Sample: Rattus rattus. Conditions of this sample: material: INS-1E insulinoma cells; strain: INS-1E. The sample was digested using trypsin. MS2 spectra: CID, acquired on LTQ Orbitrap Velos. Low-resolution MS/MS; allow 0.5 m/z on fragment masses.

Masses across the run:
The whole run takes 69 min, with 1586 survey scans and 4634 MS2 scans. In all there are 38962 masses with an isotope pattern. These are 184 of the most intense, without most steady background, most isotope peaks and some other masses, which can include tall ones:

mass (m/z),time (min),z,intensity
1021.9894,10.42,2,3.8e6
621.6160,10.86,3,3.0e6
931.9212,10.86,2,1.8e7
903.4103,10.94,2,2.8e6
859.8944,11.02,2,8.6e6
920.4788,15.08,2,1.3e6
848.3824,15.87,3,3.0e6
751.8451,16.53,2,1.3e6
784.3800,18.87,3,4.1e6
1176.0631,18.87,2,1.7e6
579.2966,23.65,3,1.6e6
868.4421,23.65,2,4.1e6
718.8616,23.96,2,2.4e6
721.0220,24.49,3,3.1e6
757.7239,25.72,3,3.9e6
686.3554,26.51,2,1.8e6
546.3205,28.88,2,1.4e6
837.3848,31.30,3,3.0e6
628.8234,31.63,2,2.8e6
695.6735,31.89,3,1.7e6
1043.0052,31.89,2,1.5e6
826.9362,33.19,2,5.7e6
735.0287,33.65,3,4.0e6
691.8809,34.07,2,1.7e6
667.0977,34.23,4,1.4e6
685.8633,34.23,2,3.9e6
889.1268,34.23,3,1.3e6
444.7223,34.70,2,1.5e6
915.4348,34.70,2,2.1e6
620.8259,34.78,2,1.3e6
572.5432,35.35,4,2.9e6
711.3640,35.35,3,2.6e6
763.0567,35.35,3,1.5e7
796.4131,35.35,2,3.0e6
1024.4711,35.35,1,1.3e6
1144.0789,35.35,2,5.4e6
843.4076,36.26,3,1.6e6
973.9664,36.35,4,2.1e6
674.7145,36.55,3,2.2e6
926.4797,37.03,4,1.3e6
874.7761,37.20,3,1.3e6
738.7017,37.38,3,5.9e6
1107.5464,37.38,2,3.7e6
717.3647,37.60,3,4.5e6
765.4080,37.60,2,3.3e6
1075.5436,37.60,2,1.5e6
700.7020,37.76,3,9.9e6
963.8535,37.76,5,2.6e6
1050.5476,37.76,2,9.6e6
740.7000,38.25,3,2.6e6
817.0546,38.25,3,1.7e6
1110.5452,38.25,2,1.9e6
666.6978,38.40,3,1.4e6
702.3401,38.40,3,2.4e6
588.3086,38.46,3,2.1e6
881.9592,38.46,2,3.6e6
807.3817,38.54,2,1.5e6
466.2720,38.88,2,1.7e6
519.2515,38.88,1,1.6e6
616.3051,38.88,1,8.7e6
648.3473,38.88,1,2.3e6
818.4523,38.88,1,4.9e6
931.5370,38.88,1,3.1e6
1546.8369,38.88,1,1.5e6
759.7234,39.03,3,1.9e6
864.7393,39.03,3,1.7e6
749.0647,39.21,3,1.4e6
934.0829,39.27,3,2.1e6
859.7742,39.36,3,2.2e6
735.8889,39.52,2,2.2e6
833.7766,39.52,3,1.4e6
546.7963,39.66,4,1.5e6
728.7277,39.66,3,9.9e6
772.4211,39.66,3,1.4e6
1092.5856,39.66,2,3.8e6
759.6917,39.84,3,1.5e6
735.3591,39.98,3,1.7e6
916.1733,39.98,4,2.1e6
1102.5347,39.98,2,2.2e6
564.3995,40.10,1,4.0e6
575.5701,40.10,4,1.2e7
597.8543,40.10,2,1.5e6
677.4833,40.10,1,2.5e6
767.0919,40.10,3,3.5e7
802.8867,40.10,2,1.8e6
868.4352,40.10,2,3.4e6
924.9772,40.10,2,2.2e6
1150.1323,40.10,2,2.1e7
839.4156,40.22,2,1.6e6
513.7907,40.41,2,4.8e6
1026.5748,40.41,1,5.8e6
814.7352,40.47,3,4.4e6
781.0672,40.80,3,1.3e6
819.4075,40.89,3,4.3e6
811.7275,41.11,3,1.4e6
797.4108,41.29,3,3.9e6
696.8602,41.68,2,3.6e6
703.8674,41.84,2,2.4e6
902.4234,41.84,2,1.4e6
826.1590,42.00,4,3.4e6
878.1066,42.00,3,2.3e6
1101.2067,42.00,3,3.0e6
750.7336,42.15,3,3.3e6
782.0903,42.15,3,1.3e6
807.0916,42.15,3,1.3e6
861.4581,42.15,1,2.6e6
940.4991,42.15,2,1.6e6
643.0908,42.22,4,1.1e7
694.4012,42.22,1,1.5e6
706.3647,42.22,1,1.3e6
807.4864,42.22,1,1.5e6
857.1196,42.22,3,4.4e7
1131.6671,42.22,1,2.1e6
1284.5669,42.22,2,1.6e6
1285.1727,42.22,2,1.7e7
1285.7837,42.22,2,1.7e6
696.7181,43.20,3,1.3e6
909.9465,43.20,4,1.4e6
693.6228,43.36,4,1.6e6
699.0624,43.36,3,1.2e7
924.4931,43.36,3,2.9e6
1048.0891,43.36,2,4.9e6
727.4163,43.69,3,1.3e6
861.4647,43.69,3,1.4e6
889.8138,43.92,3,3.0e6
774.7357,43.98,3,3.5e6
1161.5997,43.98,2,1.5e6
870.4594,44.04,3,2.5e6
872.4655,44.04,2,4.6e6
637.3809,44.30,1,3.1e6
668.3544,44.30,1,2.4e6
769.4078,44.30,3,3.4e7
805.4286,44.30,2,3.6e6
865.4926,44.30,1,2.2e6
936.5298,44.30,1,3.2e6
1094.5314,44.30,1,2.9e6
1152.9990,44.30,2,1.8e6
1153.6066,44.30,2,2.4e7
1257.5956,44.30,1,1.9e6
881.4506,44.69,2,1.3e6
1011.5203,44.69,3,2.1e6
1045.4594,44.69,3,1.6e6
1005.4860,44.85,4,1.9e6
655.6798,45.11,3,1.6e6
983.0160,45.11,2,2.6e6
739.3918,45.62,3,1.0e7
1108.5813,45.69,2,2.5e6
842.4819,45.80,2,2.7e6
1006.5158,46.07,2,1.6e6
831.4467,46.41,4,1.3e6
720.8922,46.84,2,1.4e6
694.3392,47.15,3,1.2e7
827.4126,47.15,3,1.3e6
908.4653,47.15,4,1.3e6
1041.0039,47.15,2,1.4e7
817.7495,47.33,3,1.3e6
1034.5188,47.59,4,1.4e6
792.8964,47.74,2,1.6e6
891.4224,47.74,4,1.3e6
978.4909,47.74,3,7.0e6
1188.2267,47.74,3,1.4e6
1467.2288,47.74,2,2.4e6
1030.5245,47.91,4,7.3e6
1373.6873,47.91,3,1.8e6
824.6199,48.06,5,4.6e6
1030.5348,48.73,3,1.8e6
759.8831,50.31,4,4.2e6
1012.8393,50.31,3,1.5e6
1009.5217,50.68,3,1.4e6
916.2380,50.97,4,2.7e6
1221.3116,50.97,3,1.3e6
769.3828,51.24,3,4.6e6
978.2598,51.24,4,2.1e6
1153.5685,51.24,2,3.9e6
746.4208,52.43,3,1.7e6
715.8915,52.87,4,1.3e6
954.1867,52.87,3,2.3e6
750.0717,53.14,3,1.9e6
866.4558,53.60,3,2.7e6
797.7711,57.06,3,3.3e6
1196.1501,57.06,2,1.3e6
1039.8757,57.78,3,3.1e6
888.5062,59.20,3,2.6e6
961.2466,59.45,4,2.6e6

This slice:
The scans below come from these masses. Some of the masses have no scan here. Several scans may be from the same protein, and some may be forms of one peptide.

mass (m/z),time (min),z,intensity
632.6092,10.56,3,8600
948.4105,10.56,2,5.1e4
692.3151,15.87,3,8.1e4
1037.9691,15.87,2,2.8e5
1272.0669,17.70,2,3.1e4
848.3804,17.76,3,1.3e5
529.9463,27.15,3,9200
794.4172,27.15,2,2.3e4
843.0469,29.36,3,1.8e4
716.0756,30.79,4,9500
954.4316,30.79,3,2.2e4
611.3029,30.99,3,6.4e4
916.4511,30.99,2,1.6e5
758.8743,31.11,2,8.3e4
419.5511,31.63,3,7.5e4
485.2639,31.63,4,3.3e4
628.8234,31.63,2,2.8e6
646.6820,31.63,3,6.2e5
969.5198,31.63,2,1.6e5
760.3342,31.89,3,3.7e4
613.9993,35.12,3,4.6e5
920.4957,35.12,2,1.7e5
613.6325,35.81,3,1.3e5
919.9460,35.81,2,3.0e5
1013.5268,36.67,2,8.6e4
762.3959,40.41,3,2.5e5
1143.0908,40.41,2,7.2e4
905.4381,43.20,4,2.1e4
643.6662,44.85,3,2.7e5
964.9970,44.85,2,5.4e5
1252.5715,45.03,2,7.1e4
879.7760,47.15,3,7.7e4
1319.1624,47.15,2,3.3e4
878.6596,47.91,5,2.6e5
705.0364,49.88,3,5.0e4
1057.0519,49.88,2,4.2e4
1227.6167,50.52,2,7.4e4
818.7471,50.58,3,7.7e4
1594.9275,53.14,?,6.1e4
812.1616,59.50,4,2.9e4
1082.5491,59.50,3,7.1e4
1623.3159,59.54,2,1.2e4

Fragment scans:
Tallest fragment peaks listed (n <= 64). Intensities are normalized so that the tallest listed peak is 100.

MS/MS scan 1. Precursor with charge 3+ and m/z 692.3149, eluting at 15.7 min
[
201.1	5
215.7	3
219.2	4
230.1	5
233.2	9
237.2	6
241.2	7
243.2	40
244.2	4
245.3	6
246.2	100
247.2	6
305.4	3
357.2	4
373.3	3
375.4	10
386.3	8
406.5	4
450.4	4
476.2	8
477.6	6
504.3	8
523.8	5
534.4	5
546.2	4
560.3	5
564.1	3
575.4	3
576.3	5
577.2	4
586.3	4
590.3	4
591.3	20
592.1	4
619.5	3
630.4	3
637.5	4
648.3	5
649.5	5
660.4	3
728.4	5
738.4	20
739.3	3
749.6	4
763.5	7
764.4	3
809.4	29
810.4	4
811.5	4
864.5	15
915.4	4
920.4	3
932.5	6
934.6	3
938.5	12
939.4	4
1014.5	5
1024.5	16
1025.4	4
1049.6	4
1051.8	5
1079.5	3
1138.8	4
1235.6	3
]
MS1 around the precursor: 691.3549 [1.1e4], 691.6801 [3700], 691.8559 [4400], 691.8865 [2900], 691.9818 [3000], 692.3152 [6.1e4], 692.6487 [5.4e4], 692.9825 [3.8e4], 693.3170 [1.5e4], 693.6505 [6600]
Proposed peptides:
1. [+304.2054]-TQNDTC[+57.0215]LEAM[+15.9949]DTEAR (0.99)
From: Family with sequence similarity 135, member A (Fam135a, A0A8I5ZQV8, Rattus norvegicus)
Peak identities: 246.2 [y2]; 375.4 [y3]; 476.2 [y4]; 534.4 [b2]; 591.3 [y5]; 592.1 [y5+i]; 630.4 [b3-18]; 738.4 [y6]; 739.3 [y6+i]; 763.5 [b4]; 764.4 [b4+i]; 809.4 [y7]; 810.4 [y7+i]; 864.5 [b5]; 938.5 [y8]; 939.4 [y8+i]; 1024.5 [b6]; 1025.4 [b6+i]

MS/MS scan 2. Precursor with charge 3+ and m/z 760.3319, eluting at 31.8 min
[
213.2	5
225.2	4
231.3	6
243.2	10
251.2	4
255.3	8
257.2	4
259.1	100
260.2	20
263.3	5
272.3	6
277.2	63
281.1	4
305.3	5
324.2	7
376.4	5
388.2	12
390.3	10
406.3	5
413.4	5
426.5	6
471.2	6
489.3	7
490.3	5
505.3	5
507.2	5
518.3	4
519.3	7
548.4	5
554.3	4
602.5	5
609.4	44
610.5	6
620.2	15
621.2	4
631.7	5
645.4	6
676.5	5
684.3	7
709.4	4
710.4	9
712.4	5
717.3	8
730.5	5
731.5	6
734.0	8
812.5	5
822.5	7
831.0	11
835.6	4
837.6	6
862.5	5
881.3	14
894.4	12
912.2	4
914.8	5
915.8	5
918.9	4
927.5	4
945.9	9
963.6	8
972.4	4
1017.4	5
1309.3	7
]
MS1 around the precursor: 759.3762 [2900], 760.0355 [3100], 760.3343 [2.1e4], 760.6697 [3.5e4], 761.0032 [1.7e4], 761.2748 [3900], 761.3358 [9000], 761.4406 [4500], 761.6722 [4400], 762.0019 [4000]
Proposed peptides:
1. [+42.0106]-AEM[+15.9949]ETQNTGTEDGFTPVTHR (0.99)
From: Putatative 28 kDa protein, isoform CRA_a (LOC289809, A6JPZ3, Rattus norvegicus)
Peak identities: 225.2 [b2-18]; 243.2 [b2]; 390.3 [b3]; 413.4 [y3]; 519.3 [b4]; 609.4 [y5]; 610.5 [y5+i]; 620.2 [b5]; 621.2 [b5+i]; 709.4 [y13(2+)]; 710.4 [y6]; 730.5 [b6-18]; 862.5 [b7]; 881.3 [y16(2+)]; 945.9 [y17(2+)]; 963.6 [b8]

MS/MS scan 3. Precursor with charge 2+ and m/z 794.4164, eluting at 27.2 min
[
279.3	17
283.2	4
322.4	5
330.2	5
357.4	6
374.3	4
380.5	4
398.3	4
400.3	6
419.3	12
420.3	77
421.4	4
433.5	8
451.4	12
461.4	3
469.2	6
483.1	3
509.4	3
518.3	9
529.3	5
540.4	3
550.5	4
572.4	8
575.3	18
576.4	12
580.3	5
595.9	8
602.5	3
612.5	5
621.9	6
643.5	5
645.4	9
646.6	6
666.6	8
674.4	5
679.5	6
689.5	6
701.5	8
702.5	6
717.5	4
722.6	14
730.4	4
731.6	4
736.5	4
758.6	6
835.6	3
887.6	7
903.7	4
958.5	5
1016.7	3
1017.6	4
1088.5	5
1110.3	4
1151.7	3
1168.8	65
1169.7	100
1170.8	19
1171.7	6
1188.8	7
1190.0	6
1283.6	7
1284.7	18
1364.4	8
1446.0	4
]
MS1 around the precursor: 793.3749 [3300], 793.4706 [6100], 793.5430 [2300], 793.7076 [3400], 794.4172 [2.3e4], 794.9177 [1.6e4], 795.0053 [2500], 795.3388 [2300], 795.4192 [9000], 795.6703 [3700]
Proposed peptides:
1. [+304.2054]-DPLAADETAPQR (0.98)
From: Protein LTV1 homolog (Ltv1, Q68FR7, Rattus norvegicus)
Peak identities: 400.3 [y3]; 420.3 [b1]; 421.4 [b1+i]; 572.4 [y5]; 602.5 [a3]; 612.5 [b3-18]; 701.5 [y6 or b4]; 958.5 [y9]; 1016.7 [b7]; 1151.7 [y11-17]; 1168.8 [y11]; 1188.8 [b9]

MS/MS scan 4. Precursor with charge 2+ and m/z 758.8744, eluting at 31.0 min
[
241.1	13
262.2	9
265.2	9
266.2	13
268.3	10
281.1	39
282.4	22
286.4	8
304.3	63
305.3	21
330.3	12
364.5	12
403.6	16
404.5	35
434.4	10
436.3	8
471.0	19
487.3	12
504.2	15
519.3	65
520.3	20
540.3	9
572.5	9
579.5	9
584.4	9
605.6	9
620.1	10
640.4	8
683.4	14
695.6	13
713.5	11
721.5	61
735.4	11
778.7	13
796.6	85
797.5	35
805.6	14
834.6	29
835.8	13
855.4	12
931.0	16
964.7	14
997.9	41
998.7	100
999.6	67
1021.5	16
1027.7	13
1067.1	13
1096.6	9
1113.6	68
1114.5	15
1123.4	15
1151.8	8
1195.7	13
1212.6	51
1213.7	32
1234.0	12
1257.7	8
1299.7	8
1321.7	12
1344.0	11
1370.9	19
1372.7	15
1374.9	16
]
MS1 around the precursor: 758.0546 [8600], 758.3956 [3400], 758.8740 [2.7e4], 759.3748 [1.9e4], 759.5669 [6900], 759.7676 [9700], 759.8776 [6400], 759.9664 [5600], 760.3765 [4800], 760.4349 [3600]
Proposed peptides:
1. [+304.2054]-VDSDLYSEER (0.99)
From: Interferon gamma inducible protein, isoform CRA_a (Ifi47, A6HDU9, Rattus norvegicus)
Peak identities: 304.3 [y2]; 404.5 [b1]; 519.3 [b2]; 520.3 [y4]; 683.4 [y5]; 721.5 [b4]; 796.6 [y6]; 797.5 [y6+i]; 834.6 [b5]; 835.8 [b5+i]; 998.7 [y8]; 999.6 [y8+i]; 1096.6 [y9-17]; 1113.6 [y9]; 1114.5 [y9+i]; 1195.7 [b8-18]

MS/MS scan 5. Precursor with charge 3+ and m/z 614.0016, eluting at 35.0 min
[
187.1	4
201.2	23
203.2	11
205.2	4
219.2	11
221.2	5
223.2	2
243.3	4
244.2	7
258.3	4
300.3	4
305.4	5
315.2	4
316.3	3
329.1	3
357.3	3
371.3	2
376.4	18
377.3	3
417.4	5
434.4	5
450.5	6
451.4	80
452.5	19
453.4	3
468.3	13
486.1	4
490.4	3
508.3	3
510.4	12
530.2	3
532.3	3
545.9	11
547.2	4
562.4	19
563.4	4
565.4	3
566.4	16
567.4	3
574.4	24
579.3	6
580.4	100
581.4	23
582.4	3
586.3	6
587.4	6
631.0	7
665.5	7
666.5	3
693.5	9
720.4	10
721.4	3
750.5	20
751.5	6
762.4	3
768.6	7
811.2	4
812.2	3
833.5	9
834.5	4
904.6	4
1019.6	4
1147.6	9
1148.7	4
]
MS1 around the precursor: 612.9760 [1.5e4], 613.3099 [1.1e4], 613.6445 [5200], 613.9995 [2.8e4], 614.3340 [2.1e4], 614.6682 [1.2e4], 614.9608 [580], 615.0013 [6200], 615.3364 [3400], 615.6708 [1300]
Proposed peptides:
1. [+304.2054]-ANDDLADAGLEK[+304.2054] (0.99)
From: Ras-related GTP-binding protein (Rragc, A0ABK0LH83, Rattus norvegicus)
Peak identities: 376.4 [b1]; 377.3 [b1+i]; 434.4 [y1-17]; 451.4 [y1]; 452.5 [y1+i]; 490.4 [b2]; 510.4 [b7(2+)]; 545.9 [b8(2+)]; 562.4 [y2-18]; 574.4 [b9(2+)]; 580.4 [y2]; 581.4 [y2+i]; 587.4 [b3-18]; 631.0 [b10(2+)]; 693.5 [y3]; 720.4 [b4]; 721.4 [b4+i]; 750.5 [y4]; 751.5 [y4+i]; 833.5 [b5]; 834.5 [b5+i]; 904.6 [b6]; 1019.6 [b7]; 1147.6 [b9]; 1148.7 [b9+i]

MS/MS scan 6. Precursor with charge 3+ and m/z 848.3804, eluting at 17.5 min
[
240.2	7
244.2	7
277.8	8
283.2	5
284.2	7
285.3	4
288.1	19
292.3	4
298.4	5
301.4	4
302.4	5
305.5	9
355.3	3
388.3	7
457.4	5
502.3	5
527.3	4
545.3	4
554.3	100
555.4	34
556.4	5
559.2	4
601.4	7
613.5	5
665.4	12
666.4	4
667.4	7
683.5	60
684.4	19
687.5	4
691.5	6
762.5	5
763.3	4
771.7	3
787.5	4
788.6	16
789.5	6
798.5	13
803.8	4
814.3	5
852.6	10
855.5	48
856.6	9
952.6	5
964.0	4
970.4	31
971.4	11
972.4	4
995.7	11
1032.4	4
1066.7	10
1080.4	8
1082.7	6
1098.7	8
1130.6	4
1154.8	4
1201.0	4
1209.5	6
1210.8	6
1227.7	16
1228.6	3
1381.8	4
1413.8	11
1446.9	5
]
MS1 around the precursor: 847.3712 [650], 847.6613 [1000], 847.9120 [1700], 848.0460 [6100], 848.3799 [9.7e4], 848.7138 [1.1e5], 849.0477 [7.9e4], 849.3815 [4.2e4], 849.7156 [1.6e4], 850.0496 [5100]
Proposed peptides:
1. [+304.2054]-M[+15.9949]REDYDSVEQDGDEPGPQR (0.99)
From: RNA-binding protein 8A (Rbm8a, Q27W01, Rattus norvegicus)
Peak identities: 277.8 [y5(2+)]; 457.4 [y4]; 554.3 [y5]; 555.4 [y5+i]; 665.4 [y6-18]; 666.4 [y6-18+i]; 683.5 [y6]; 684.4 [y6+i]; 787.5 [b10(2+)]; 798.5 [y7]; 852.6 [b4]; 855.5 [y8]; 856.6 [y8+i]; 970.4 [y9]; 971.4 [y9+i]; 995.7 [b14(2+)]; 1098.7 [y10]; 1130.6 [b6]; 1227.7 [y11]; 1228.6 [y11+i]; 1413.8 [y13]

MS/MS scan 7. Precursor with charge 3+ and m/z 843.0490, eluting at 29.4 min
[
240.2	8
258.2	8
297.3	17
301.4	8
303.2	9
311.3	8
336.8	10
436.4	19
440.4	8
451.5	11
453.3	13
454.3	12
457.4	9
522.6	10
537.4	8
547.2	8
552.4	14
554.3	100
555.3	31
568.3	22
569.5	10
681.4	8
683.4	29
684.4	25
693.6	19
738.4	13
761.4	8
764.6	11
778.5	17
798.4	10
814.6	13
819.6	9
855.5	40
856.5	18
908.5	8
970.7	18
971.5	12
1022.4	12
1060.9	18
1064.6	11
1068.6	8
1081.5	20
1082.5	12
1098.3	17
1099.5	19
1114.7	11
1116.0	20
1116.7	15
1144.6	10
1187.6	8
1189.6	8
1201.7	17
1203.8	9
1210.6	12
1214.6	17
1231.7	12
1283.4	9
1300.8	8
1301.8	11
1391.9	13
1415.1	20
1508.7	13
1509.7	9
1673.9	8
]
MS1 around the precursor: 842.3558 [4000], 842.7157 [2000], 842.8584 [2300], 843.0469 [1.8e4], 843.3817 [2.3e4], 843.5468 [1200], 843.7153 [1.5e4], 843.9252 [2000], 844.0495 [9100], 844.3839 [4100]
Compared with scan 6, the neutral mass is about 15.99 Da lighter. The peaks in common include scan 6's y4, y5, y6, y7, y8 and y9. Moved by the same mass: that scan's b6 to 1114.7.
Proposed peptides:
1. [+304.2054]-MREDYDSVEQDGDEPGPQR (0.99)
From: RNA-binding protein 8A (Rbm8a, Q27W01, Rattus norvegicus)
Peak identities: 303.2 [y2]; 436.4 [b1]; 457.4 [y4]; 537.4 [y5-17]; 554.3 [y5]; 555.3 [y5+i]; 683.4 [y6]; 693.6 [a3]; 798.4 [y7]; 855.5 [y8]; 856.5 [y8+i]; 970.7 [y9]; 971.5 [y9+i]; 1064.6 [b16(2+)]; 1114.7 [b6]; 1201.7 [b7]; 1300.8 [b8]; 1673.9 [y15-18]

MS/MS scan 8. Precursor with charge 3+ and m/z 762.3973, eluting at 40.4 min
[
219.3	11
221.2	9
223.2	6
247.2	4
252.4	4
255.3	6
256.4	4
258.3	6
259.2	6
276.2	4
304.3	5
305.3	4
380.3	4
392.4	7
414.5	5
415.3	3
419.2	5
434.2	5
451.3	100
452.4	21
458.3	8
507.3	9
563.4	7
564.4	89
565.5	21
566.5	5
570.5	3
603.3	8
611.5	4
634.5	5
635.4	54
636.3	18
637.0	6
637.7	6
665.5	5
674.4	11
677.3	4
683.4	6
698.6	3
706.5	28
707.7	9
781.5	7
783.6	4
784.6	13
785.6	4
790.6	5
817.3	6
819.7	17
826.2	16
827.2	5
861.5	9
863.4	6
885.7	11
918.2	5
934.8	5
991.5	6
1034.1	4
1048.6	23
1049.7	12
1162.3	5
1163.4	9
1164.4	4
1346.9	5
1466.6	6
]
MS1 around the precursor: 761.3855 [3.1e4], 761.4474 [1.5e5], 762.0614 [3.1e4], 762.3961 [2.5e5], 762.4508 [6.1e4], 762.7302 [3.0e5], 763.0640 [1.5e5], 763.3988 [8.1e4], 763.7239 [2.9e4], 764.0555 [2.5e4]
Proposed peptides:
1. [+304.2054]-SDGGYTYDTSDLAAIK[+304.2054] (0.99)
From: Arginine--tRNA ligase, cytoplasmic (Rars1, P40329, Rattus norvegicus)
Peak identities: 392.4 [b1]; 451.3 [y1]; 452.4 [y1+i]; 507.3 [b2]; 564.4 [y2 or b3]; 603.3 [b4-18]; 635.4 [y3]; 636.3 [y3+i]; 706.5 [y4]; 707.7 [y4+i]; 781.5 [b12-18(2+)]; 784.6 [b5]; 785.6 [b5+i]; 790.6 [b12(2+)]; 819.7 [y5]; 826.2 [b13(2+)]; 861.5 [y13(2+) or b14(2+)]; 885.7 [b6]; 918.2 [b15(2+)]; 934.8 [y6]; 1048.6 [b7]; 1049.7 [b7+i]; 1163.4 [b8]; 1164.4 [b8+i]; 1466.6 [b11]

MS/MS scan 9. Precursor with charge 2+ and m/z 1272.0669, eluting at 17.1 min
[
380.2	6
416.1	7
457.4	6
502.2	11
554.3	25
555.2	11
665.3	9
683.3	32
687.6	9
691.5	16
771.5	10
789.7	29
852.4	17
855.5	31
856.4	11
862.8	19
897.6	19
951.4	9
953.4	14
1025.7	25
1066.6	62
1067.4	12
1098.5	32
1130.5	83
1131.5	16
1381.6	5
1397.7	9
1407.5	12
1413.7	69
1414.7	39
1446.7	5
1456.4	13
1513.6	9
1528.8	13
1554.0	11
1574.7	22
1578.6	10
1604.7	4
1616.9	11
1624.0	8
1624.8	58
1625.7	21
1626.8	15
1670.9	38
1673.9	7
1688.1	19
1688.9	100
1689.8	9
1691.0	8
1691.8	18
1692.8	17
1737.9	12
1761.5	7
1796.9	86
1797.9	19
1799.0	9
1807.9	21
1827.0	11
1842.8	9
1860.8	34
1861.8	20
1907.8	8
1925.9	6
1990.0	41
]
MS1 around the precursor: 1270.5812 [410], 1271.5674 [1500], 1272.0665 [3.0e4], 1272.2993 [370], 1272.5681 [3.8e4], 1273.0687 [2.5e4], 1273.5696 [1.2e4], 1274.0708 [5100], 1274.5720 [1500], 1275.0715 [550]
The same neutral mass as scan 6, in a different charge state and at about the same time. Shared peaks include scan 6's b4, b6, y4, y5, y6, y8, y10 and y13.
Proposed peptides:
1. [+304.2054]-M[+15.9949]REDYDSVEQDGDEPGPQR (0.90)
From: RNA-binding protein 8A (Rbm8a, Q27W01, Rattus norvegicus)
Peak identities: 457.4 [y4]; 554.3 [y5]; 555.2 [y5+i]; 665.3 [y6-18]; 683.3 [y6]; 852.4 [b4]; 855.5 [y8]; 856.4 [y8+i]; 953.4 [y9-17]; 1098.5 [y10]; 1130.5 [b6]; 1131.5 [b6+i]; 1413.7 [y13]; 1414.7 [y13+i]; 1528.8 [y14]; 1673.9 [y15-18]; 1688.9 [b11]; 1689.8 [b11+i]; 1691.8 [y15]; 1692.8 [y15+i]; 1842.8 [b13-18]; 1860.8 [b13]; 1861.8 [b13+i]; 1990.0 [b14]

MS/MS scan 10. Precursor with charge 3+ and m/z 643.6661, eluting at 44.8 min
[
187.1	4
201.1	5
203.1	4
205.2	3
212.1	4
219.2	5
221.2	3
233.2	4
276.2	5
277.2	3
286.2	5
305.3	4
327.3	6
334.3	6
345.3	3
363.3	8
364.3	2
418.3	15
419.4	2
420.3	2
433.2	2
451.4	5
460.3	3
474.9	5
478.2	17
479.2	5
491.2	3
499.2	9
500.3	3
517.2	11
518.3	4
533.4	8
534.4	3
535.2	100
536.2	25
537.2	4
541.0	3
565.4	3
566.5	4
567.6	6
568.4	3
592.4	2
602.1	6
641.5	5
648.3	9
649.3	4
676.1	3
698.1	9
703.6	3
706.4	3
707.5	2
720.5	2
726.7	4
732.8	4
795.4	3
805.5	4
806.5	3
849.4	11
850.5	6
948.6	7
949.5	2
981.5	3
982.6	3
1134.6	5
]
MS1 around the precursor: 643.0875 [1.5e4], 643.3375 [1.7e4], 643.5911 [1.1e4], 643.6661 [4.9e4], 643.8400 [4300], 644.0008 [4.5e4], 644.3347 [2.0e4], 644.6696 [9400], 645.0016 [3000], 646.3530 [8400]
Proposed peptides:
1. [+304.2054]-LDSTQVGEFLGDSTR (0.99)
From: Brefeldin A-inhibited guanine nucleotide-exchange protein 2 (Arfgef2, Q7TSU1, Rattus norvegicus)
Peak identities: 276.2 [y2]; 363.3 [y3]; 364.3 [y3+i]; 418.3 [b1]; 419.4 [b1+i]; 478.2 [y4]; 479.2 [y4+i]; 491.2 [y9(2+)]; 517.2 [y5-18]; 533.4 [b2]; 534.4 [b2+i]; 535.2 [y5]; 536.2 [y5+i]; 541.0 [y10(2+)]; 592.4 [a3]; 648.3 [y6]; 649.3 [y6+i]; 698.1 [b10(2+)]; 795.4 [y7]; 849.4 [b5]; 850.5 [b5+i]; 948.6 [b6]; 949.5 [b6+i]; 981.5 [y9]; 1134.6 [b8]

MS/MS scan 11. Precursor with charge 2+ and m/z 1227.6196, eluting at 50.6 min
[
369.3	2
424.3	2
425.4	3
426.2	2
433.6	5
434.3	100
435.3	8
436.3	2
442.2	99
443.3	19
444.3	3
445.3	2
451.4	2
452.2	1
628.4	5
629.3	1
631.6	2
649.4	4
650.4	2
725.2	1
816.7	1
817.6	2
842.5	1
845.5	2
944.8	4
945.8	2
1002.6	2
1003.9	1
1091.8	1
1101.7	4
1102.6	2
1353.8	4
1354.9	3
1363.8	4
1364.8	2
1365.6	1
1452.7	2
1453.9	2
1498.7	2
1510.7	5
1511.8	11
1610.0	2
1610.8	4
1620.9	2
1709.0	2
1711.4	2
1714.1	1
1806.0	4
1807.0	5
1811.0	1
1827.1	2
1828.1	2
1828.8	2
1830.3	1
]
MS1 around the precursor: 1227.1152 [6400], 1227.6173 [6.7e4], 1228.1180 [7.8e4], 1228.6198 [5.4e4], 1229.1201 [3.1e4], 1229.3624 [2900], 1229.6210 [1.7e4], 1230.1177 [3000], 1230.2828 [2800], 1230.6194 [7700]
Proposed peptides:
1. [+304.2054]-ETNPVVFFDVC[+57.0215]VDGEPLGR (0.99)
From: E3 SUMO-protein ligase RanBP2 (Ranbp2, A0A8I5YC36, Rattus norvegicus)
Peak identities: 424.3 [y4-18]; 425.4 [y4-17]; 434.3 [b1]; 435.3 [b1+i]; 442.2 [y4]; 443.3 [y4+i]; 628.4 [y6]; 629.3 [y6+i]; 649.4 [b3]; 650.4 [b3+i]; 944.8 [b6]; 945.8 [b6+i]; 1002.6 [y9]; 1101.7 [y10]; 1102.6 [y10+i]; 1353.8 [b9]; 1354.9 [b9+i]; 1363.8 [y12]; 1364.8 [y12+i]; 1510.7 [y13]; 1610.0 [y14]; 1806.0 [y16]; 1807.0 [y16+i]

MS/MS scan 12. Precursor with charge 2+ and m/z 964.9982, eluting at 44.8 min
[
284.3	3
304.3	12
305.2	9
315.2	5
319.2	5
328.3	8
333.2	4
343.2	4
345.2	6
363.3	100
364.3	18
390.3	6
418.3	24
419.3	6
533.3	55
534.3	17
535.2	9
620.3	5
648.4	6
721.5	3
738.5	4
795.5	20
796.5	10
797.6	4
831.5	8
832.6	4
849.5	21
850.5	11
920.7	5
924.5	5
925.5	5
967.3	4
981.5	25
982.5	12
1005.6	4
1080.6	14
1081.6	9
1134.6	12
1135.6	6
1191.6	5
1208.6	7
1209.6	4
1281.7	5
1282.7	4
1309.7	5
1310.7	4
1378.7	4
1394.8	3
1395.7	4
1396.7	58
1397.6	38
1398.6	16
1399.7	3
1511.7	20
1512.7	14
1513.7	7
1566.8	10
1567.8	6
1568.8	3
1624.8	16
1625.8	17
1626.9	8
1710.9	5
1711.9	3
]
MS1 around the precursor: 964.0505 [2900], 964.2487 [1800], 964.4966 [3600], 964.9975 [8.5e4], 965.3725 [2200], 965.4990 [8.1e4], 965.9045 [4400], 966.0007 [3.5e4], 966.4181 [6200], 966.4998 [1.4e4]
Same neutral mass as scan 10, in a different charge state and at about the same time. Shared peaks include scan 10's b2, b5, b8, y3, y5, y6, y7 and y9.
Proposed peptides:
1. [+304.2054]-LDSTQVGEFLGDSTR (0.99)
From: Brefeldin A-inhibited guanine nucleotide-exchange protein 2 (Arfgef2, Q7TSU1, Rattus norvegicus)
Peak identities: 345.2 [y3-18]; 363.3 [y3]; 364.3 [y3+i]; 390.3 [a1]; 418.3 [b1]; 419.3 [b1+i]; 533.3 [b2]; 534.3 [b2+i]; 535.2 [y5]; 620.3 [b3]; 648.4 [y6]; 721.5 [b4]; 795.5 [y7]; 796.5 [y7+i]; 831.5 [b5-18]; 832.6 [b5-18+i]; 849.5 [b5]; 850.5 [b5+i]; 920.7 [a6]; 924.5 [y8]; 981.5 [y9]; 982.5 [y9+i]; 1005.6 [b7]; 1080.6 [y10]; 1081.6 [y10+i]; 1134.6 [b8]; 1135.6 [b8+i]; 1191.6 [y11-17]; 1208.6 [y11]; 1209.6 [y11+i]; 1281.7 [b9]; 1282.7 [b9+i]; 1309.7 [y12]; 1310.7 [y12+i]; 1378.7 [y13-18]; 1394.8 [b10]; 1396.7 [y13]; 1397.6 [y13+i]; 1511.7 [y14]; 1512.7 [y14+i]; 1566.8 [b12]; 1567.8 [b12+i]; 1625.8 [a13]

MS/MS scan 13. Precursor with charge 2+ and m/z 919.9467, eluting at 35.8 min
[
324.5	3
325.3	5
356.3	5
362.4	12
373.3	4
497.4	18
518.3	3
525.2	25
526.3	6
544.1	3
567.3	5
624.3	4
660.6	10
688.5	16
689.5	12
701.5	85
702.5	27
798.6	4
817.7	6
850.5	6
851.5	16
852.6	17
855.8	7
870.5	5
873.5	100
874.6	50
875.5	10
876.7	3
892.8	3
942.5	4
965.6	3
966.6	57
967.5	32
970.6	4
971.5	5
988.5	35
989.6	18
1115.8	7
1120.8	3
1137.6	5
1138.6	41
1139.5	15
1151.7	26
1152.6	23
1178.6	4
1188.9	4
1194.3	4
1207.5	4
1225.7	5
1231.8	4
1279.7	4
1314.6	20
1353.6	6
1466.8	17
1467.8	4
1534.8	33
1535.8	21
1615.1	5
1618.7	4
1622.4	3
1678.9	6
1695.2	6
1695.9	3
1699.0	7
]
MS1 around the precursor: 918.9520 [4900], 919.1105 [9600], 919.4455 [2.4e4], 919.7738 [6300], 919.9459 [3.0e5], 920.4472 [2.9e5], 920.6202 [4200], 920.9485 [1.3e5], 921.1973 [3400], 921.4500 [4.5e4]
Proposed peptides:
1. [+304.2054]-GYYYN[+0.9840]GDSAGLPTR (0.99)
From: Ubiquitin-like modifier-activating enzyme ATG7 (Atg7, Q641Y5, Rattus norvegicus)
Peak identities: 356.3 [y3-17]; 362.4 [b1]; 373.3 [y3]; 497.4 [a2]; 525.2 [b2]; 567.3 [y11-18(2+)]; 660.6 [a3]; 688.5 [b3]; 701.5 [y7]; 702.5 [y7+i]; 798.6 [y8-18]; 851.5 [b4]; 873.5 [y9]; 874.6 [y9+i]; 966.6 [b5]; 967.5 [b5+i]; 970.6 [y10-18]; 971.5 [y10-17]; 988.5 [y10]; 989.6 [y10+i]; 1138.6 [b7]; 1139.5 [b7+i]; 1151.7 [y11]; 1152.6 [y11+i]; 1207.5 [b8-18]; 1225.7 [b8]; 1279.7 [b9-17]; 1314.6 [y12]; 1353.6 [b10]; 1466.8 [b11]; 1467.8 [b11+i]

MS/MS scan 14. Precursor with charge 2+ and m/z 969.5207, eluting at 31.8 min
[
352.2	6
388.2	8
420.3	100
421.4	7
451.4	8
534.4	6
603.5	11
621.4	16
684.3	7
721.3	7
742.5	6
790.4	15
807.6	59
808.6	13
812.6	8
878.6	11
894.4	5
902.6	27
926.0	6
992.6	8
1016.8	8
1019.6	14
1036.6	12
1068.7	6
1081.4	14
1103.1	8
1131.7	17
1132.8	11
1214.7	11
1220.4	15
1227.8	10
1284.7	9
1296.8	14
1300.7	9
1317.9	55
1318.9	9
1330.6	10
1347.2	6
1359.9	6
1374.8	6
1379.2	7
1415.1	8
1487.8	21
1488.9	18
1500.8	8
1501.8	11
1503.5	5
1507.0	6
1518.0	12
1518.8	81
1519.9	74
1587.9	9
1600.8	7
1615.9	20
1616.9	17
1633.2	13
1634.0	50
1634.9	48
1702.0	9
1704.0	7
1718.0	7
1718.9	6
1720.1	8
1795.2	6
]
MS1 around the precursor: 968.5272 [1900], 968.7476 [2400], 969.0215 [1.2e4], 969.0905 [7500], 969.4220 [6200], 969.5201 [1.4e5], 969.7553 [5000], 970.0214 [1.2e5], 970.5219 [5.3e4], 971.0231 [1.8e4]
Proposed peptides:
1. [+304.2054]-N[+0.9840]SNPALNDNLEK[+304.2054] (0.90)
2. [+304.2054]-NSN[+0.9840]PALNDNLEK[+304.2054] (0.05)
From: Chloride intracellular channel protein 1 (Clic1, Q6MG61, Rattus norvegicus)
Peak identities for the first candidate: 420.3 [b1]; 421.4 [b1+i]; 451.4 [y1]; 621.4 [b3]; 790.4 [y4-17]; 807.6 [y4]; 808.6 [y4+i]; 902.6 [b6]; 1019.6 [y6-17]; 1036.6 [y6]; 1131.7 [b8 or y7-18]; 1227.8 [b9-18]; 1300.7 [y9-17]; 1317.9 [y9]; 1318.9 [y9+i]; 1487.8 [b11]; 1488.9 [b11+i]; 1500.8 [y11-18]; 1501.8 [y11-17]; 1518.8 [y11]; 1519.9 [y11+i]

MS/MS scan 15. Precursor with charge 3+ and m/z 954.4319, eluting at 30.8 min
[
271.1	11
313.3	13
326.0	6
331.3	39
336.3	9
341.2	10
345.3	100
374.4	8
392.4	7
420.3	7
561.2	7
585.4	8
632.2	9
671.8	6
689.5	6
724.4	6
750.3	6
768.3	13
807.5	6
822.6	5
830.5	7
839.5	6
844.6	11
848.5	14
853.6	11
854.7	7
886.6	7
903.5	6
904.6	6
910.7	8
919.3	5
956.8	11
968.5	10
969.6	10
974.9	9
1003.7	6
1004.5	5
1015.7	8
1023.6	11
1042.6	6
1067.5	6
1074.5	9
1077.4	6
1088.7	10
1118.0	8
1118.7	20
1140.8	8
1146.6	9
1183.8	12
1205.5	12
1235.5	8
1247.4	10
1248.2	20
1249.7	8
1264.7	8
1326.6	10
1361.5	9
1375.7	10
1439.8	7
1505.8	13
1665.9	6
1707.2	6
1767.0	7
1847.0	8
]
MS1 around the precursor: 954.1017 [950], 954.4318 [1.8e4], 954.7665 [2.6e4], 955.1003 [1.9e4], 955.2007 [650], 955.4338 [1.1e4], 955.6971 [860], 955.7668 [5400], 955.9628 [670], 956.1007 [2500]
Proposed peptides:
1. [+304.2054]-SM[+15.9949]SQVDVDSGIENM[+15.9949]EVDENDRR (0.90)
From: Ubiquitin conjugation factor E4 (Ube4b, A0A8I6GAW9, Rattus norvegicus)
Peak identities: 313.3 [y2-18]; 331.3 [y2]; 345.3 [y5(2+)]; 392.4 [b1]; 632.2 [y16(3+)]; 689.5 [y5]; 768.3 [y12(2+)]; 853.6 [b5]; 854.7 [b5+i]; 886.6 [y7-17]; 903.5 [y7]; 968.5 [b6]; 1067.5 [b7]; 1118.7 [y19(2+)]; 1235.5 [y21(2+)]; 1326.6 [b10]; 1439.8 [b11]

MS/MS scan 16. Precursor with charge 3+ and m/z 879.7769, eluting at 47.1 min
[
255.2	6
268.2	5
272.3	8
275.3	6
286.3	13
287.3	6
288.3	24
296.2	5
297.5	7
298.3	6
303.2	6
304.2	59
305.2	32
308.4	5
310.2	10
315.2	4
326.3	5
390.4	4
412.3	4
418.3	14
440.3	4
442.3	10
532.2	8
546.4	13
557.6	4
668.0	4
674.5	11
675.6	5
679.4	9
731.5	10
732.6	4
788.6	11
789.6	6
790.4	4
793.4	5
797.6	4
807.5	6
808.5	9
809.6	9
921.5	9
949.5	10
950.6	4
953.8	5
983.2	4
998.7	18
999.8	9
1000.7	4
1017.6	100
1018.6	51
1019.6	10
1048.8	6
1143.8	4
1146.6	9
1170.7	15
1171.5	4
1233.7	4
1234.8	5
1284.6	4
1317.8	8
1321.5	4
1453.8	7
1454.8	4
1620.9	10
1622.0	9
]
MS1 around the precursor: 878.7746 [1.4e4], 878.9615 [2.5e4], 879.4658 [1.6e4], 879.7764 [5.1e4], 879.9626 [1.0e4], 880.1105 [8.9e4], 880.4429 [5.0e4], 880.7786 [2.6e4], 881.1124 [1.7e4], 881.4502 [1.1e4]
Proposed peptides:
1. [+304.2054]-LQGAGGPLGDFSSEPLQM[+15.9949]DLER (0.99)
From: DENN domain containing 1A (Dennd1a, A0ABK0LPF5, Rattus norvegicus)
Peak identities: 286.3 [y2-18]; 304.2 [y2]; 390.4 [a1]; 418.3 [b1]; 532.2 [y4]; 546.4 [b2]; 674.5 [b4]; 675.6 [b4+i]; 679.4 [y5]; 731.5 [b5]; 732.6 [b5+i]; 788.6 [b6]; 789.6 [b6+i]; 807.5 [y6]; 998.7 [b8]; 999.8 [b8+i]; 1017.6 [y8]; 1018.6 [y8+i]; 1146.6 [y9]; 1170.7 [b10]; 1171.5 [b10+i]; 1233.7 [y10]; 1317.8 [b11]; 1620.9 [b14]; 1622.0 [b14+i]

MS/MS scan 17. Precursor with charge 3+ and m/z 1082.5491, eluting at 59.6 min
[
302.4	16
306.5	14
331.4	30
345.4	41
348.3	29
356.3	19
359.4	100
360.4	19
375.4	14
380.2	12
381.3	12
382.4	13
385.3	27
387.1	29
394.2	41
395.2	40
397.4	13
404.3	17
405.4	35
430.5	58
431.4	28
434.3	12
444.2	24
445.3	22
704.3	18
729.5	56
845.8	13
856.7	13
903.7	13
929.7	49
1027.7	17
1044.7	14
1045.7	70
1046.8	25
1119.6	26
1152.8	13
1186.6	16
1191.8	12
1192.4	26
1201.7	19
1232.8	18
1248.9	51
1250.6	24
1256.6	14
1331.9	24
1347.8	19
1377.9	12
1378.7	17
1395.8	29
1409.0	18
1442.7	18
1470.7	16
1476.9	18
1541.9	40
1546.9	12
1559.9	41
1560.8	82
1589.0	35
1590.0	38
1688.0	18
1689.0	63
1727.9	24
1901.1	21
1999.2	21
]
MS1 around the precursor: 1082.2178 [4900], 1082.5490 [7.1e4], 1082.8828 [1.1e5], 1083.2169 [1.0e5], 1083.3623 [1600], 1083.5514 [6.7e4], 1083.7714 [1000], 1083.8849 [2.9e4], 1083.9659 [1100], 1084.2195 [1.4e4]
Proposed peptides:
1. [+304.2054]-QASPSQESIDQLVYM[+15.9949]GFDTVVAEAALR (0.99)
From: Negative regulator of ubiquitin-like proteins 1 (Nub1, A0ABK0LZ87, Rattus norvegicus)
Peak identities: 359.4 [y3]; 360.4 [y3+i]; 405.4 [a1]; 430.5 [y4]; 729.5 [y7]; 903.7 [b6]; 929.7 [y9]; 1027.7 [y10-17]; 1044.7 [y10]; 1119.6 [b8]; 1191.8 [y11]; 1232.8 [b9]; 1248.9 [y12]; 1347.8 [b10]; 1395.8 [y13]; 1409.0 [b23(2+)]; 1470.7 [b25-18(2+)]; 1589.0 [b12]; 1590.0 [b12+i]; 1688.0 [b13]

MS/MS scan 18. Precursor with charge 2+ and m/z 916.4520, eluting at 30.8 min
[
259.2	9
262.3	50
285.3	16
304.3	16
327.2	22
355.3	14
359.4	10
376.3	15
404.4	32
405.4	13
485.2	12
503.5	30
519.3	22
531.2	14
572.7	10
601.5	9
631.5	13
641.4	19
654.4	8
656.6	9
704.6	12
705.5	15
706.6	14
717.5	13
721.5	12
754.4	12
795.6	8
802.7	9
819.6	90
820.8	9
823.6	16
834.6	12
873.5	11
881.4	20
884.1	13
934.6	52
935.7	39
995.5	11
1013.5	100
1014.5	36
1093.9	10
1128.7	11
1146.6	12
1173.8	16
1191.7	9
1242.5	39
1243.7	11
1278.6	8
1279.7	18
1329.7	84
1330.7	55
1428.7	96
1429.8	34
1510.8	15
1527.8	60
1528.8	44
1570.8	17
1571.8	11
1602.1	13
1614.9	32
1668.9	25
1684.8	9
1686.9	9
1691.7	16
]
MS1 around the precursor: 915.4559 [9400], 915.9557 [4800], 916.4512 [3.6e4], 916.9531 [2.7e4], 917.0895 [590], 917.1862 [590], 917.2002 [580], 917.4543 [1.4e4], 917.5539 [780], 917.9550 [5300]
Proposed peptides:
1. [+304.2054]-VVSNDDGSISYESR (0.99)
From: Protein strawberry notch homolog 1 (Sbno1, Q5BJL5, Rattus norvegicus)
Peak identities: 262.3 [y2]; 376.3 [a1]; 404.4 [b1]; 503.5 [b2]; 641.4 [y5]; 656.6 [y12-18(2+)]; 704.6 [b4]; 754.4 [y6]; 819.6 [b5]; 823.6 [y7-18]; 934.6 [b6]; 935.7 [b6+i]; 995.5 [y9-18]; 1013.5 [y9]; 1014.5 [y9+i]; 1128.7 [y10]; 1173.8 [b9-18]; 1191.7 [b9]; 1242.5 [y11]; 1278.6 [b10]; 1329.7 [y12]; 1330.7 [y12+i]; 1428.7 [y13]; 1429.8 [y13+i]; 1570.8 [b12]; 1571.8 [b12+i]

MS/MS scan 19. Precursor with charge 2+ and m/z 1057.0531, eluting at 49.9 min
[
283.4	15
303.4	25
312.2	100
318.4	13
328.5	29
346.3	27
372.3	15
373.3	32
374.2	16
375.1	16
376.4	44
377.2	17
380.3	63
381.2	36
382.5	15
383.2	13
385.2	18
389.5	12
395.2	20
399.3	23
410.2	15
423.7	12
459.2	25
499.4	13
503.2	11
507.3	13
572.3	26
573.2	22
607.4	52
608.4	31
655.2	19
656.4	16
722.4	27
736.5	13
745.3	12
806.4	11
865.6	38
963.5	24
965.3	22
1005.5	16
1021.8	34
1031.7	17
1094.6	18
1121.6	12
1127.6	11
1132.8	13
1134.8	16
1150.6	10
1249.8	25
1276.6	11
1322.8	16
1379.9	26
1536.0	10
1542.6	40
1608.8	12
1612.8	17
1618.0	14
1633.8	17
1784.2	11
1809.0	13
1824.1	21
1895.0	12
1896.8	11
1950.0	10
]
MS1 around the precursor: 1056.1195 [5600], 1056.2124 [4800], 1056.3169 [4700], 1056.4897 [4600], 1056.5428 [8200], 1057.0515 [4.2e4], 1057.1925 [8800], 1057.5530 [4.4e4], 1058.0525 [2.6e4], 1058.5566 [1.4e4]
Proposed peptides:
1. [+42.0106]-ASEELYEVESIVDK[+304.2054]R (0.85)
From: Isoform 2 of Chromodomain Y-like protein (Cdyl, Q6AYK9-2, Rattus norvegicus)
Peak identities: 312.2 [b3-18]; 459.2 [b4]; 572.3 [b5]; 607.4 [y2]; 722.4 [y3]; 963.5 [b8]; 1021.8 [y6]; 1150.6 [y7]; 1249.8 [y8]; 1895.0 [y13-18]

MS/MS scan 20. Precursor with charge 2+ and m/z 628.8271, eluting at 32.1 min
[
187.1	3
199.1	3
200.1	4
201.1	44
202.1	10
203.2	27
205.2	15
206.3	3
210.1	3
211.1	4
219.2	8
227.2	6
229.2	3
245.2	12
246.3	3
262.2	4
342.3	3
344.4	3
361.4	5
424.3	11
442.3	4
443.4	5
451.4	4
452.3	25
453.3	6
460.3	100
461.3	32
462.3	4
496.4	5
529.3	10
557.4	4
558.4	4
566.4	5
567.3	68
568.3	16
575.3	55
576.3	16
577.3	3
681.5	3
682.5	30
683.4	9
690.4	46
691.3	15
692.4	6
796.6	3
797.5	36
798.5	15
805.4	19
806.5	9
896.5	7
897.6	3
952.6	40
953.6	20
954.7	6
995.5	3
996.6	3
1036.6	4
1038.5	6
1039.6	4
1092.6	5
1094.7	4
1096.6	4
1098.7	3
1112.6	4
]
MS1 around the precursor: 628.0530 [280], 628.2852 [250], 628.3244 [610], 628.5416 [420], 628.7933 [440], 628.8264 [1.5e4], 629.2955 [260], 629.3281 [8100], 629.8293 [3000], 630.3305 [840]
Proposed peptides:
1. [+304.2054]-FDDDVVSR (0.99)
From: Ubiquitin carboxyl-terminal hydrolase 7 (Usp7, Q4VSI4, Rattus norvegicus)
Peak identities: 245.2 [y2-17]; 262.2 [y2]; 361.4 [y3]; 424.3 [a1]; 442.3 [y4-18]; 443.4 [y4-17]; 452.3 [b1]; 453.3 [b1+i]; 460.3 [y4]; 461.3 [y4+i]; 557.4 [y5-18]; 558.4 [y5-17]; 567.3 [b2]; 568.3 [b2+i]; 575.3 [y5]; 576.3 [y5+i]; 682.5 [b3]; 683.4 [b3+i]; 690.4 [y6]; 691.3 [y6+i]; 797.5 [b4]; 798.5 [b4+i]; 805.4 [y7]; 806.5 [y7+i]; 896.5 [b5]; 897.6 [b5+i]; 995.5 [b6]

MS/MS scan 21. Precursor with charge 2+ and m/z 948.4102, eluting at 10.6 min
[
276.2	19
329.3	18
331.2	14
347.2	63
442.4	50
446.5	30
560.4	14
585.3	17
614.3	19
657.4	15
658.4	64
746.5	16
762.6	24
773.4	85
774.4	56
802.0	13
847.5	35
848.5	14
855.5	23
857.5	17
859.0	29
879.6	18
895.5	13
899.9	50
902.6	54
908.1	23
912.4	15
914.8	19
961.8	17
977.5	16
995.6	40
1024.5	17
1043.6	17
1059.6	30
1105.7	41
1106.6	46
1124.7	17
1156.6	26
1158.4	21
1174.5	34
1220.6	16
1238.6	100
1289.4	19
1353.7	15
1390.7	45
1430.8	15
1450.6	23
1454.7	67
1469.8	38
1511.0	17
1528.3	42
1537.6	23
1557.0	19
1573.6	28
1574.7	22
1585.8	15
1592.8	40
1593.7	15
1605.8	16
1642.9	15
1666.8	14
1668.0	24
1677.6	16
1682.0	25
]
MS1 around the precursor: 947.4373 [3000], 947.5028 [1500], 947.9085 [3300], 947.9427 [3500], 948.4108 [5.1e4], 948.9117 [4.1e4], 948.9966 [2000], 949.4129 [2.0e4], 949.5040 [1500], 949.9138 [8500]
Proposed peptides:
1. [+304.2054]-HTDDEM[+15.9949]TGY[+79.9663]VATR (0.99)
From: Mitogen-activated protein kinase 14 (Mapk14, Q56A33, Rattus norvegicus)
Peak identities: 276.2 [y2]; 329.3 [y3-18]; 347.2 [y3]; 442.4 [b1]; 446.5 [y4]; 658.4 [b3]; 746.5 [y6]; 773.4 [b4]; 847.5 [y7]; 848.5 [y7+i]; 902.6 [b5]; 977.5 [y8-17]; 1106.6 [y9-17]; 1220.6 [y10-18]; 1238.6 [y10]; 1353.7 [y11]; 1450.6 [b9]; 1454.7 [y12]

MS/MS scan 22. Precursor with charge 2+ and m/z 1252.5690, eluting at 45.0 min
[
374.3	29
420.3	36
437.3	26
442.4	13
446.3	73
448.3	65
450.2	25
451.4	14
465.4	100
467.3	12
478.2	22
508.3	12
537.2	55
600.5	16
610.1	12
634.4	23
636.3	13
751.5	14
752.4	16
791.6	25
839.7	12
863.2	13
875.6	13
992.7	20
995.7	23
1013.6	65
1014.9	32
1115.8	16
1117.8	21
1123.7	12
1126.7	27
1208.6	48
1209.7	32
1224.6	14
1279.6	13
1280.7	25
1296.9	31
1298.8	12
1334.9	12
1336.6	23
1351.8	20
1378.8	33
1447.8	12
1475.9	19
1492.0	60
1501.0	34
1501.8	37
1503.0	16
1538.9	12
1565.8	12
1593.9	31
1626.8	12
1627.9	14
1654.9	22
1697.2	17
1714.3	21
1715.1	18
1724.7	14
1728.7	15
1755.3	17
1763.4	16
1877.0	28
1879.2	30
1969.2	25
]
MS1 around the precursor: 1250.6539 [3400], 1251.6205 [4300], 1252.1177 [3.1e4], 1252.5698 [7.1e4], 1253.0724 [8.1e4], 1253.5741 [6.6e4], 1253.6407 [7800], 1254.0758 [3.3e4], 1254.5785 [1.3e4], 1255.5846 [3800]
Proposed peptides:
1. [+304.2054]-C[+57.0215]YYSNTDAVIYVVDSC[+57.0215]DR (0.99)
From: ADP-ribosylation factor-like protein 1 (Arl1, P61212, Rattus norvegicus)
Peak identities: 450.2 [y3]; 465.4 [b1]; 600.5 [a2]; 634.4 [y5-18]; 751.5 [y6]; 791.6 [b3]; 992.7 [b5]; 1013.6 [y8]; 1126.7 [y9]; 1208.6 [b7]; 1209.7 [b7+i]; 1279.6 [b8]; 1296.9 [y11]; 1378.8 [b9]; 1492.0 [b10]; 1626.8 [y14]; 1627.9 [y14+i]; 1654.9 [b11]; 1877.0 [y16]

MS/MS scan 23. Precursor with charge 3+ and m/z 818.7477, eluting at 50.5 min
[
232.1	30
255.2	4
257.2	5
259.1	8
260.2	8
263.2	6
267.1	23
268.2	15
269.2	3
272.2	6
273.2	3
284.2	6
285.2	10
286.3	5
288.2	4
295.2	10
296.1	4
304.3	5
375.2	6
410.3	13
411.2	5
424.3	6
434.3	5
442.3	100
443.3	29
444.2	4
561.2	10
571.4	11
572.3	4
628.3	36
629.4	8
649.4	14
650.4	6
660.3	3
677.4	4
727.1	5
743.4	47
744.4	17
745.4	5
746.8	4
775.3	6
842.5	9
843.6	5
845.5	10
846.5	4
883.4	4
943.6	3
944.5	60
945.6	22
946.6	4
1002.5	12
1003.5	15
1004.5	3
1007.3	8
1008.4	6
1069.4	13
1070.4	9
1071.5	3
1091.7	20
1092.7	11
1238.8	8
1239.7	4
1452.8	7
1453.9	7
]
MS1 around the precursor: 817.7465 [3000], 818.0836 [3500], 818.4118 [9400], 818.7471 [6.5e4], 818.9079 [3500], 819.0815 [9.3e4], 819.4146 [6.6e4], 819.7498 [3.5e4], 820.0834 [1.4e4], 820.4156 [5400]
Same neutral mass as scan 11, at another charge and at about the same time. Shared peaks include that scan's b1, b3, b6, y4, y6 and y9.
Proposed peptides:
1. [+304.2054]-ETNPVVFFDVC[+57.0215]VDGEPLGR (0.99)
From: E3 SUMO-protein ligase RanBP2 (Ranbp2, A0A8I5YC36, Rattus norvegicus)
Peak identities: 232.1 [y2]; 424.3 [y4-18]; 434.3 [b1]; 442.3 [y4]; 443.3 [y4+i]; 571.4 [y5]; 572.3 [y5+i]; 628.3 [y6]; 629.4 [y6+i]; 649.4 [b3]; 650.4 [b3+i]; 677.4 [b9(2+)]; 727.1 [b10(2+)]; 743.4 [y7]; 744.4 [y7+i]; 746.8 [y13-18(2+)]; 842.5 [y8]; 843.6 [y8+i]; 845.5 [b5]; 846.5 [b5+i]; 944.5 [b6]; 945.6 [b6+i]; 1002.5 [y9]; 1091.7 [b7]; 1092.7 [b7+i]; 1238.8 [b8]; 1239.7 [b8+i]; 1452.8 [b10]; 1453.9 [b10+i]

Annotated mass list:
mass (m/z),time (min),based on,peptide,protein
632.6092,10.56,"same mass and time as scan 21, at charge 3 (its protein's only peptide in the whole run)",[+304.2054]-HTDDEM[+15.9949]TGY[+79.9663]VATR,Mapk14 (rests on one peptide)
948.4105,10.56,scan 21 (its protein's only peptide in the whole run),[+304.2054]-HTDDEM[+15.9949]TGY[+79.9663]VATR,Mapk14 (rests on one peptide)
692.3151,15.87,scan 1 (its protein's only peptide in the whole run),[+304.2054]-TQNDTC[+57.0215]LEAM[+15.9949]DTEAR,Fam135a (rests on one peptide)
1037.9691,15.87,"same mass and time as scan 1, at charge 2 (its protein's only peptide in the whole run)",[+304.2054]-TQNDTC[+57.0215]LEAM[+15.9949]DTEAR,Fam135a (rests on one peptide)
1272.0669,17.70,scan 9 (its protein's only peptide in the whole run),[+304.2054]-M[+15.9949]REDYDSVEQDGDEPGPQR,Rbm8a (rests on one peptide)
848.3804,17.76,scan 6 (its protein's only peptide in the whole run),[+304.2054]-M[+15.9949]REDYDSVEQDGDEPGPQR,Rbm8a (rests on one peptide)
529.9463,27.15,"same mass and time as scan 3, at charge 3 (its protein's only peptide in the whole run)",[+304.2054]-DPLAADETAPQR,Ltv1 (rests on one peptide)
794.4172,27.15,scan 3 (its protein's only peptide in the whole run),[+304.2054]-DPLAADETAPQR,Ltv1 (rests on one peptide)
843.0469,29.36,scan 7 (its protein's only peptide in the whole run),[+304.2054]-MREDYDSVEQDGDEPGPQR,Rbm8a (rests on one peptide)
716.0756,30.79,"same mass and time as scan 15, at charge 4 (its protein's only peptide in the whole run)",[+304.2054]-SM[+15.9949]SQVDVDSGIENM[+15.9949]EVDENDRR,Ube4b (rests on one peptide)
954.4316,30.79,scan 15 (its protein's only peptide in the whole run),[+304.2054]-SM[+15.9949]SQVDVDSGIENM[+15.9949]EVDENDRR,Ube4b (rests on one peptide)
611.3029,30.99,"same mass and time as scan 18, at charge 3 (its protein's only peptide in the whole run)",[+304.2054]-VVSNDDGSISYESR,Sbno1 (rests on one peptide)
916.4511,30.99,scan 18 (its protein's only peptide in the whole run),[+304.2054]-VVSNDDGSISYESR,Sbno1 (rests on one peptide)
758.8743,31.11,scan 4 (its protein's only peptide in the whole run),[+304.2054]-VDSDLYSEER,Ifi47 (rests on one peptide)
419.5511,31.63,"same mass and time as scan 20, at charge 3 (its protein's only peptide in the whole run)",[+304.2054]-FDDDVVSR,Usp7 (rests on one peptide)
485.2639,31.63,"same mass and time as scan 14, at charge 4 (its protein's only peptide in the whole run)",[+304.2054]-N[+0.9840]SNPALNDNLEK[+304.2054] (site uncertain),Clic1 (rests on one peptide)
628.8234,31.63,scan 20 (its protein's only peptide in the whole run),[+304.2054]-FDDDVVSR,Usp7 (rests on one peptide)
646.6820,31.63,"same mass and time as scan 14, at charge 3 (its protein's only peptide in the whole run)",[+304.2054]-N[+0.9840]SNPALNDNLEK[+304.2054] (site uncertain),Clic1 (rests on one peptide)
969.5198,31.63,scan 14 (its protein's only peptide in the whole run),[+304.2054]-N[+0.9840]SNPALNDNLEK[+304.2054] (site uncertain),Clic1 (rests on one peptide)
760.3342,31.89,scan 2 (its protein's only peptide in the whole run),[+42.0106]-AEM[+15.9949]ETQNTGTEDGFTPVTHR,"Putatative 28 kDa protein, isoform CRA_a (A6JPZ3) (rests on one peptide)"
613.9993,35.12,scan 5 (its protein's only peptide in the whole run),[+304.2054]-ANDDLADAGLEK[+304.2054],Rragc (rests on one peptide)
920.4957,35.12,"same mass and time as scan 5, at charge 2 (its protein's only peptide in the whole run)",[+304.2054]-ANDDLADAGLEK[+304.2054],Rragc (rests on one peptide)
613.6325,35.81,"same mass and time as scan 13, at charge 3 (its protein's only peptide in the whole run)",[+304.2054]-GYYYN[+0.9840]GDSAGLPTR,Atg7 (rests on one peptide)
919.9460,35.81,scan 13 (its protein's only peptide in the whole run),[+304.2054]-GYYYN[+0.9840]GDSAGLPTR,Atg7 (rests on one peptide)
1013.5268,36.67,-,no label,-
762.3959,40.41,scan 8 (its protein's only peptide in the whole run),[+304.2054]-SDGGYTYDTSDLAAIK[+304.2054],Rars1 (rests on one peptide)
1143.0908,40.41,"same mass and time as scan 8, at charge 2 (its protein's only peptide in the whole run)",[+304.2054]-SDGGYTYDTSDLAAIK[+304.2054],Rars1 (rests on one peptide)
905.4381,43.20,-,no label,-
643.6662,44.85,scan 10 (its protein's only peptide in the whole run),[+304.2054]-LDSTQVGEFLGDSTR,Arfgef2 (rests on one peptide)
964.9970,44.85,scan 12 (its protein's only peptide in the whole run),[+304.2054]-LDSTQVGEFLGDSTR,Arfgef2 (rests on one peptide)
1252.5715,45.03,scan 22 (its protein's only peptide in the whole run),[+304.2054]-C[+57.0215]YYSNTDAVIYVVDSC[+57.0215]DR,Arl1 (rests on one peptide)
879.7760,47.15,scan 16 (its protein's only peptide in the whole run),[+304.2054]-LQGAGGPLGDFSSEPLQM[+15.9949]DLER,Dennd1a (rests on one peptide)
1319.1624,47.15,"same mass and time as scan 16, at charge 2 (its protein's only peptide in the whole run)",[+304.2054]-LQGAGGPLGDFSSEPLQM[+15.9949]DLER,Dennd1a (rests on one peptide)
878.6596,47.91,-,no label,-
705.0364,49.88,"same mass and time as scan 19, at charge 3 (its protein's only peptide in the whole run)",[+42.0106]-ASEELYEVESIVDK[+304.2054]R,Cdyl (rests on one peptide)
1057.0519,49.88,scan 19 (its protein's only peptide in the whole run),[+42.0106]-ASEELYEVESIVDK[+304.2054]R,Cdyl (rests on one peptide)
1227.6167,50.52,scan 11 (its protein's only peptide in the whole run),[+304.2054]-ETNPVVFFDVC[+57.0215]VDGEPLGR,Ranbp2 (rests on one peptide)
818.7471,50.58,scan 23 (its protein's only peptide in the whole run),[+304.2054]-ETNPVVFFDVC[+57.0215]VDGEPLGR,Ranbp2 (rests on one peptide)
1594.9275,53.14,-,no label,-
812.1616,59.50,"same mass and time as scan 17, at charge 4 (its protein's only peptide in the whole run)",[+304.2054]-QASPSQESIDQLVYM[+15.9949]GFDTVVAEAALR,Nub1 (rests on one peptide)
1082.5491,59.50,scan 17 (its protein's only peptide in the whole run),[+304.2054]-QASPSQESIDQLVYM[+15.9949]GFDTVVAEAALR,Nub1 (rests on one peptide)
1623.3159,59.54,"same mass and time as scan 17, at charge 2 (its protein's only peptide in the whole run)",[+304.2054]-QASPSQESIDQLVYM[+15.9949]GFDTVVAEAALR,Nub1 (rests on one peptide)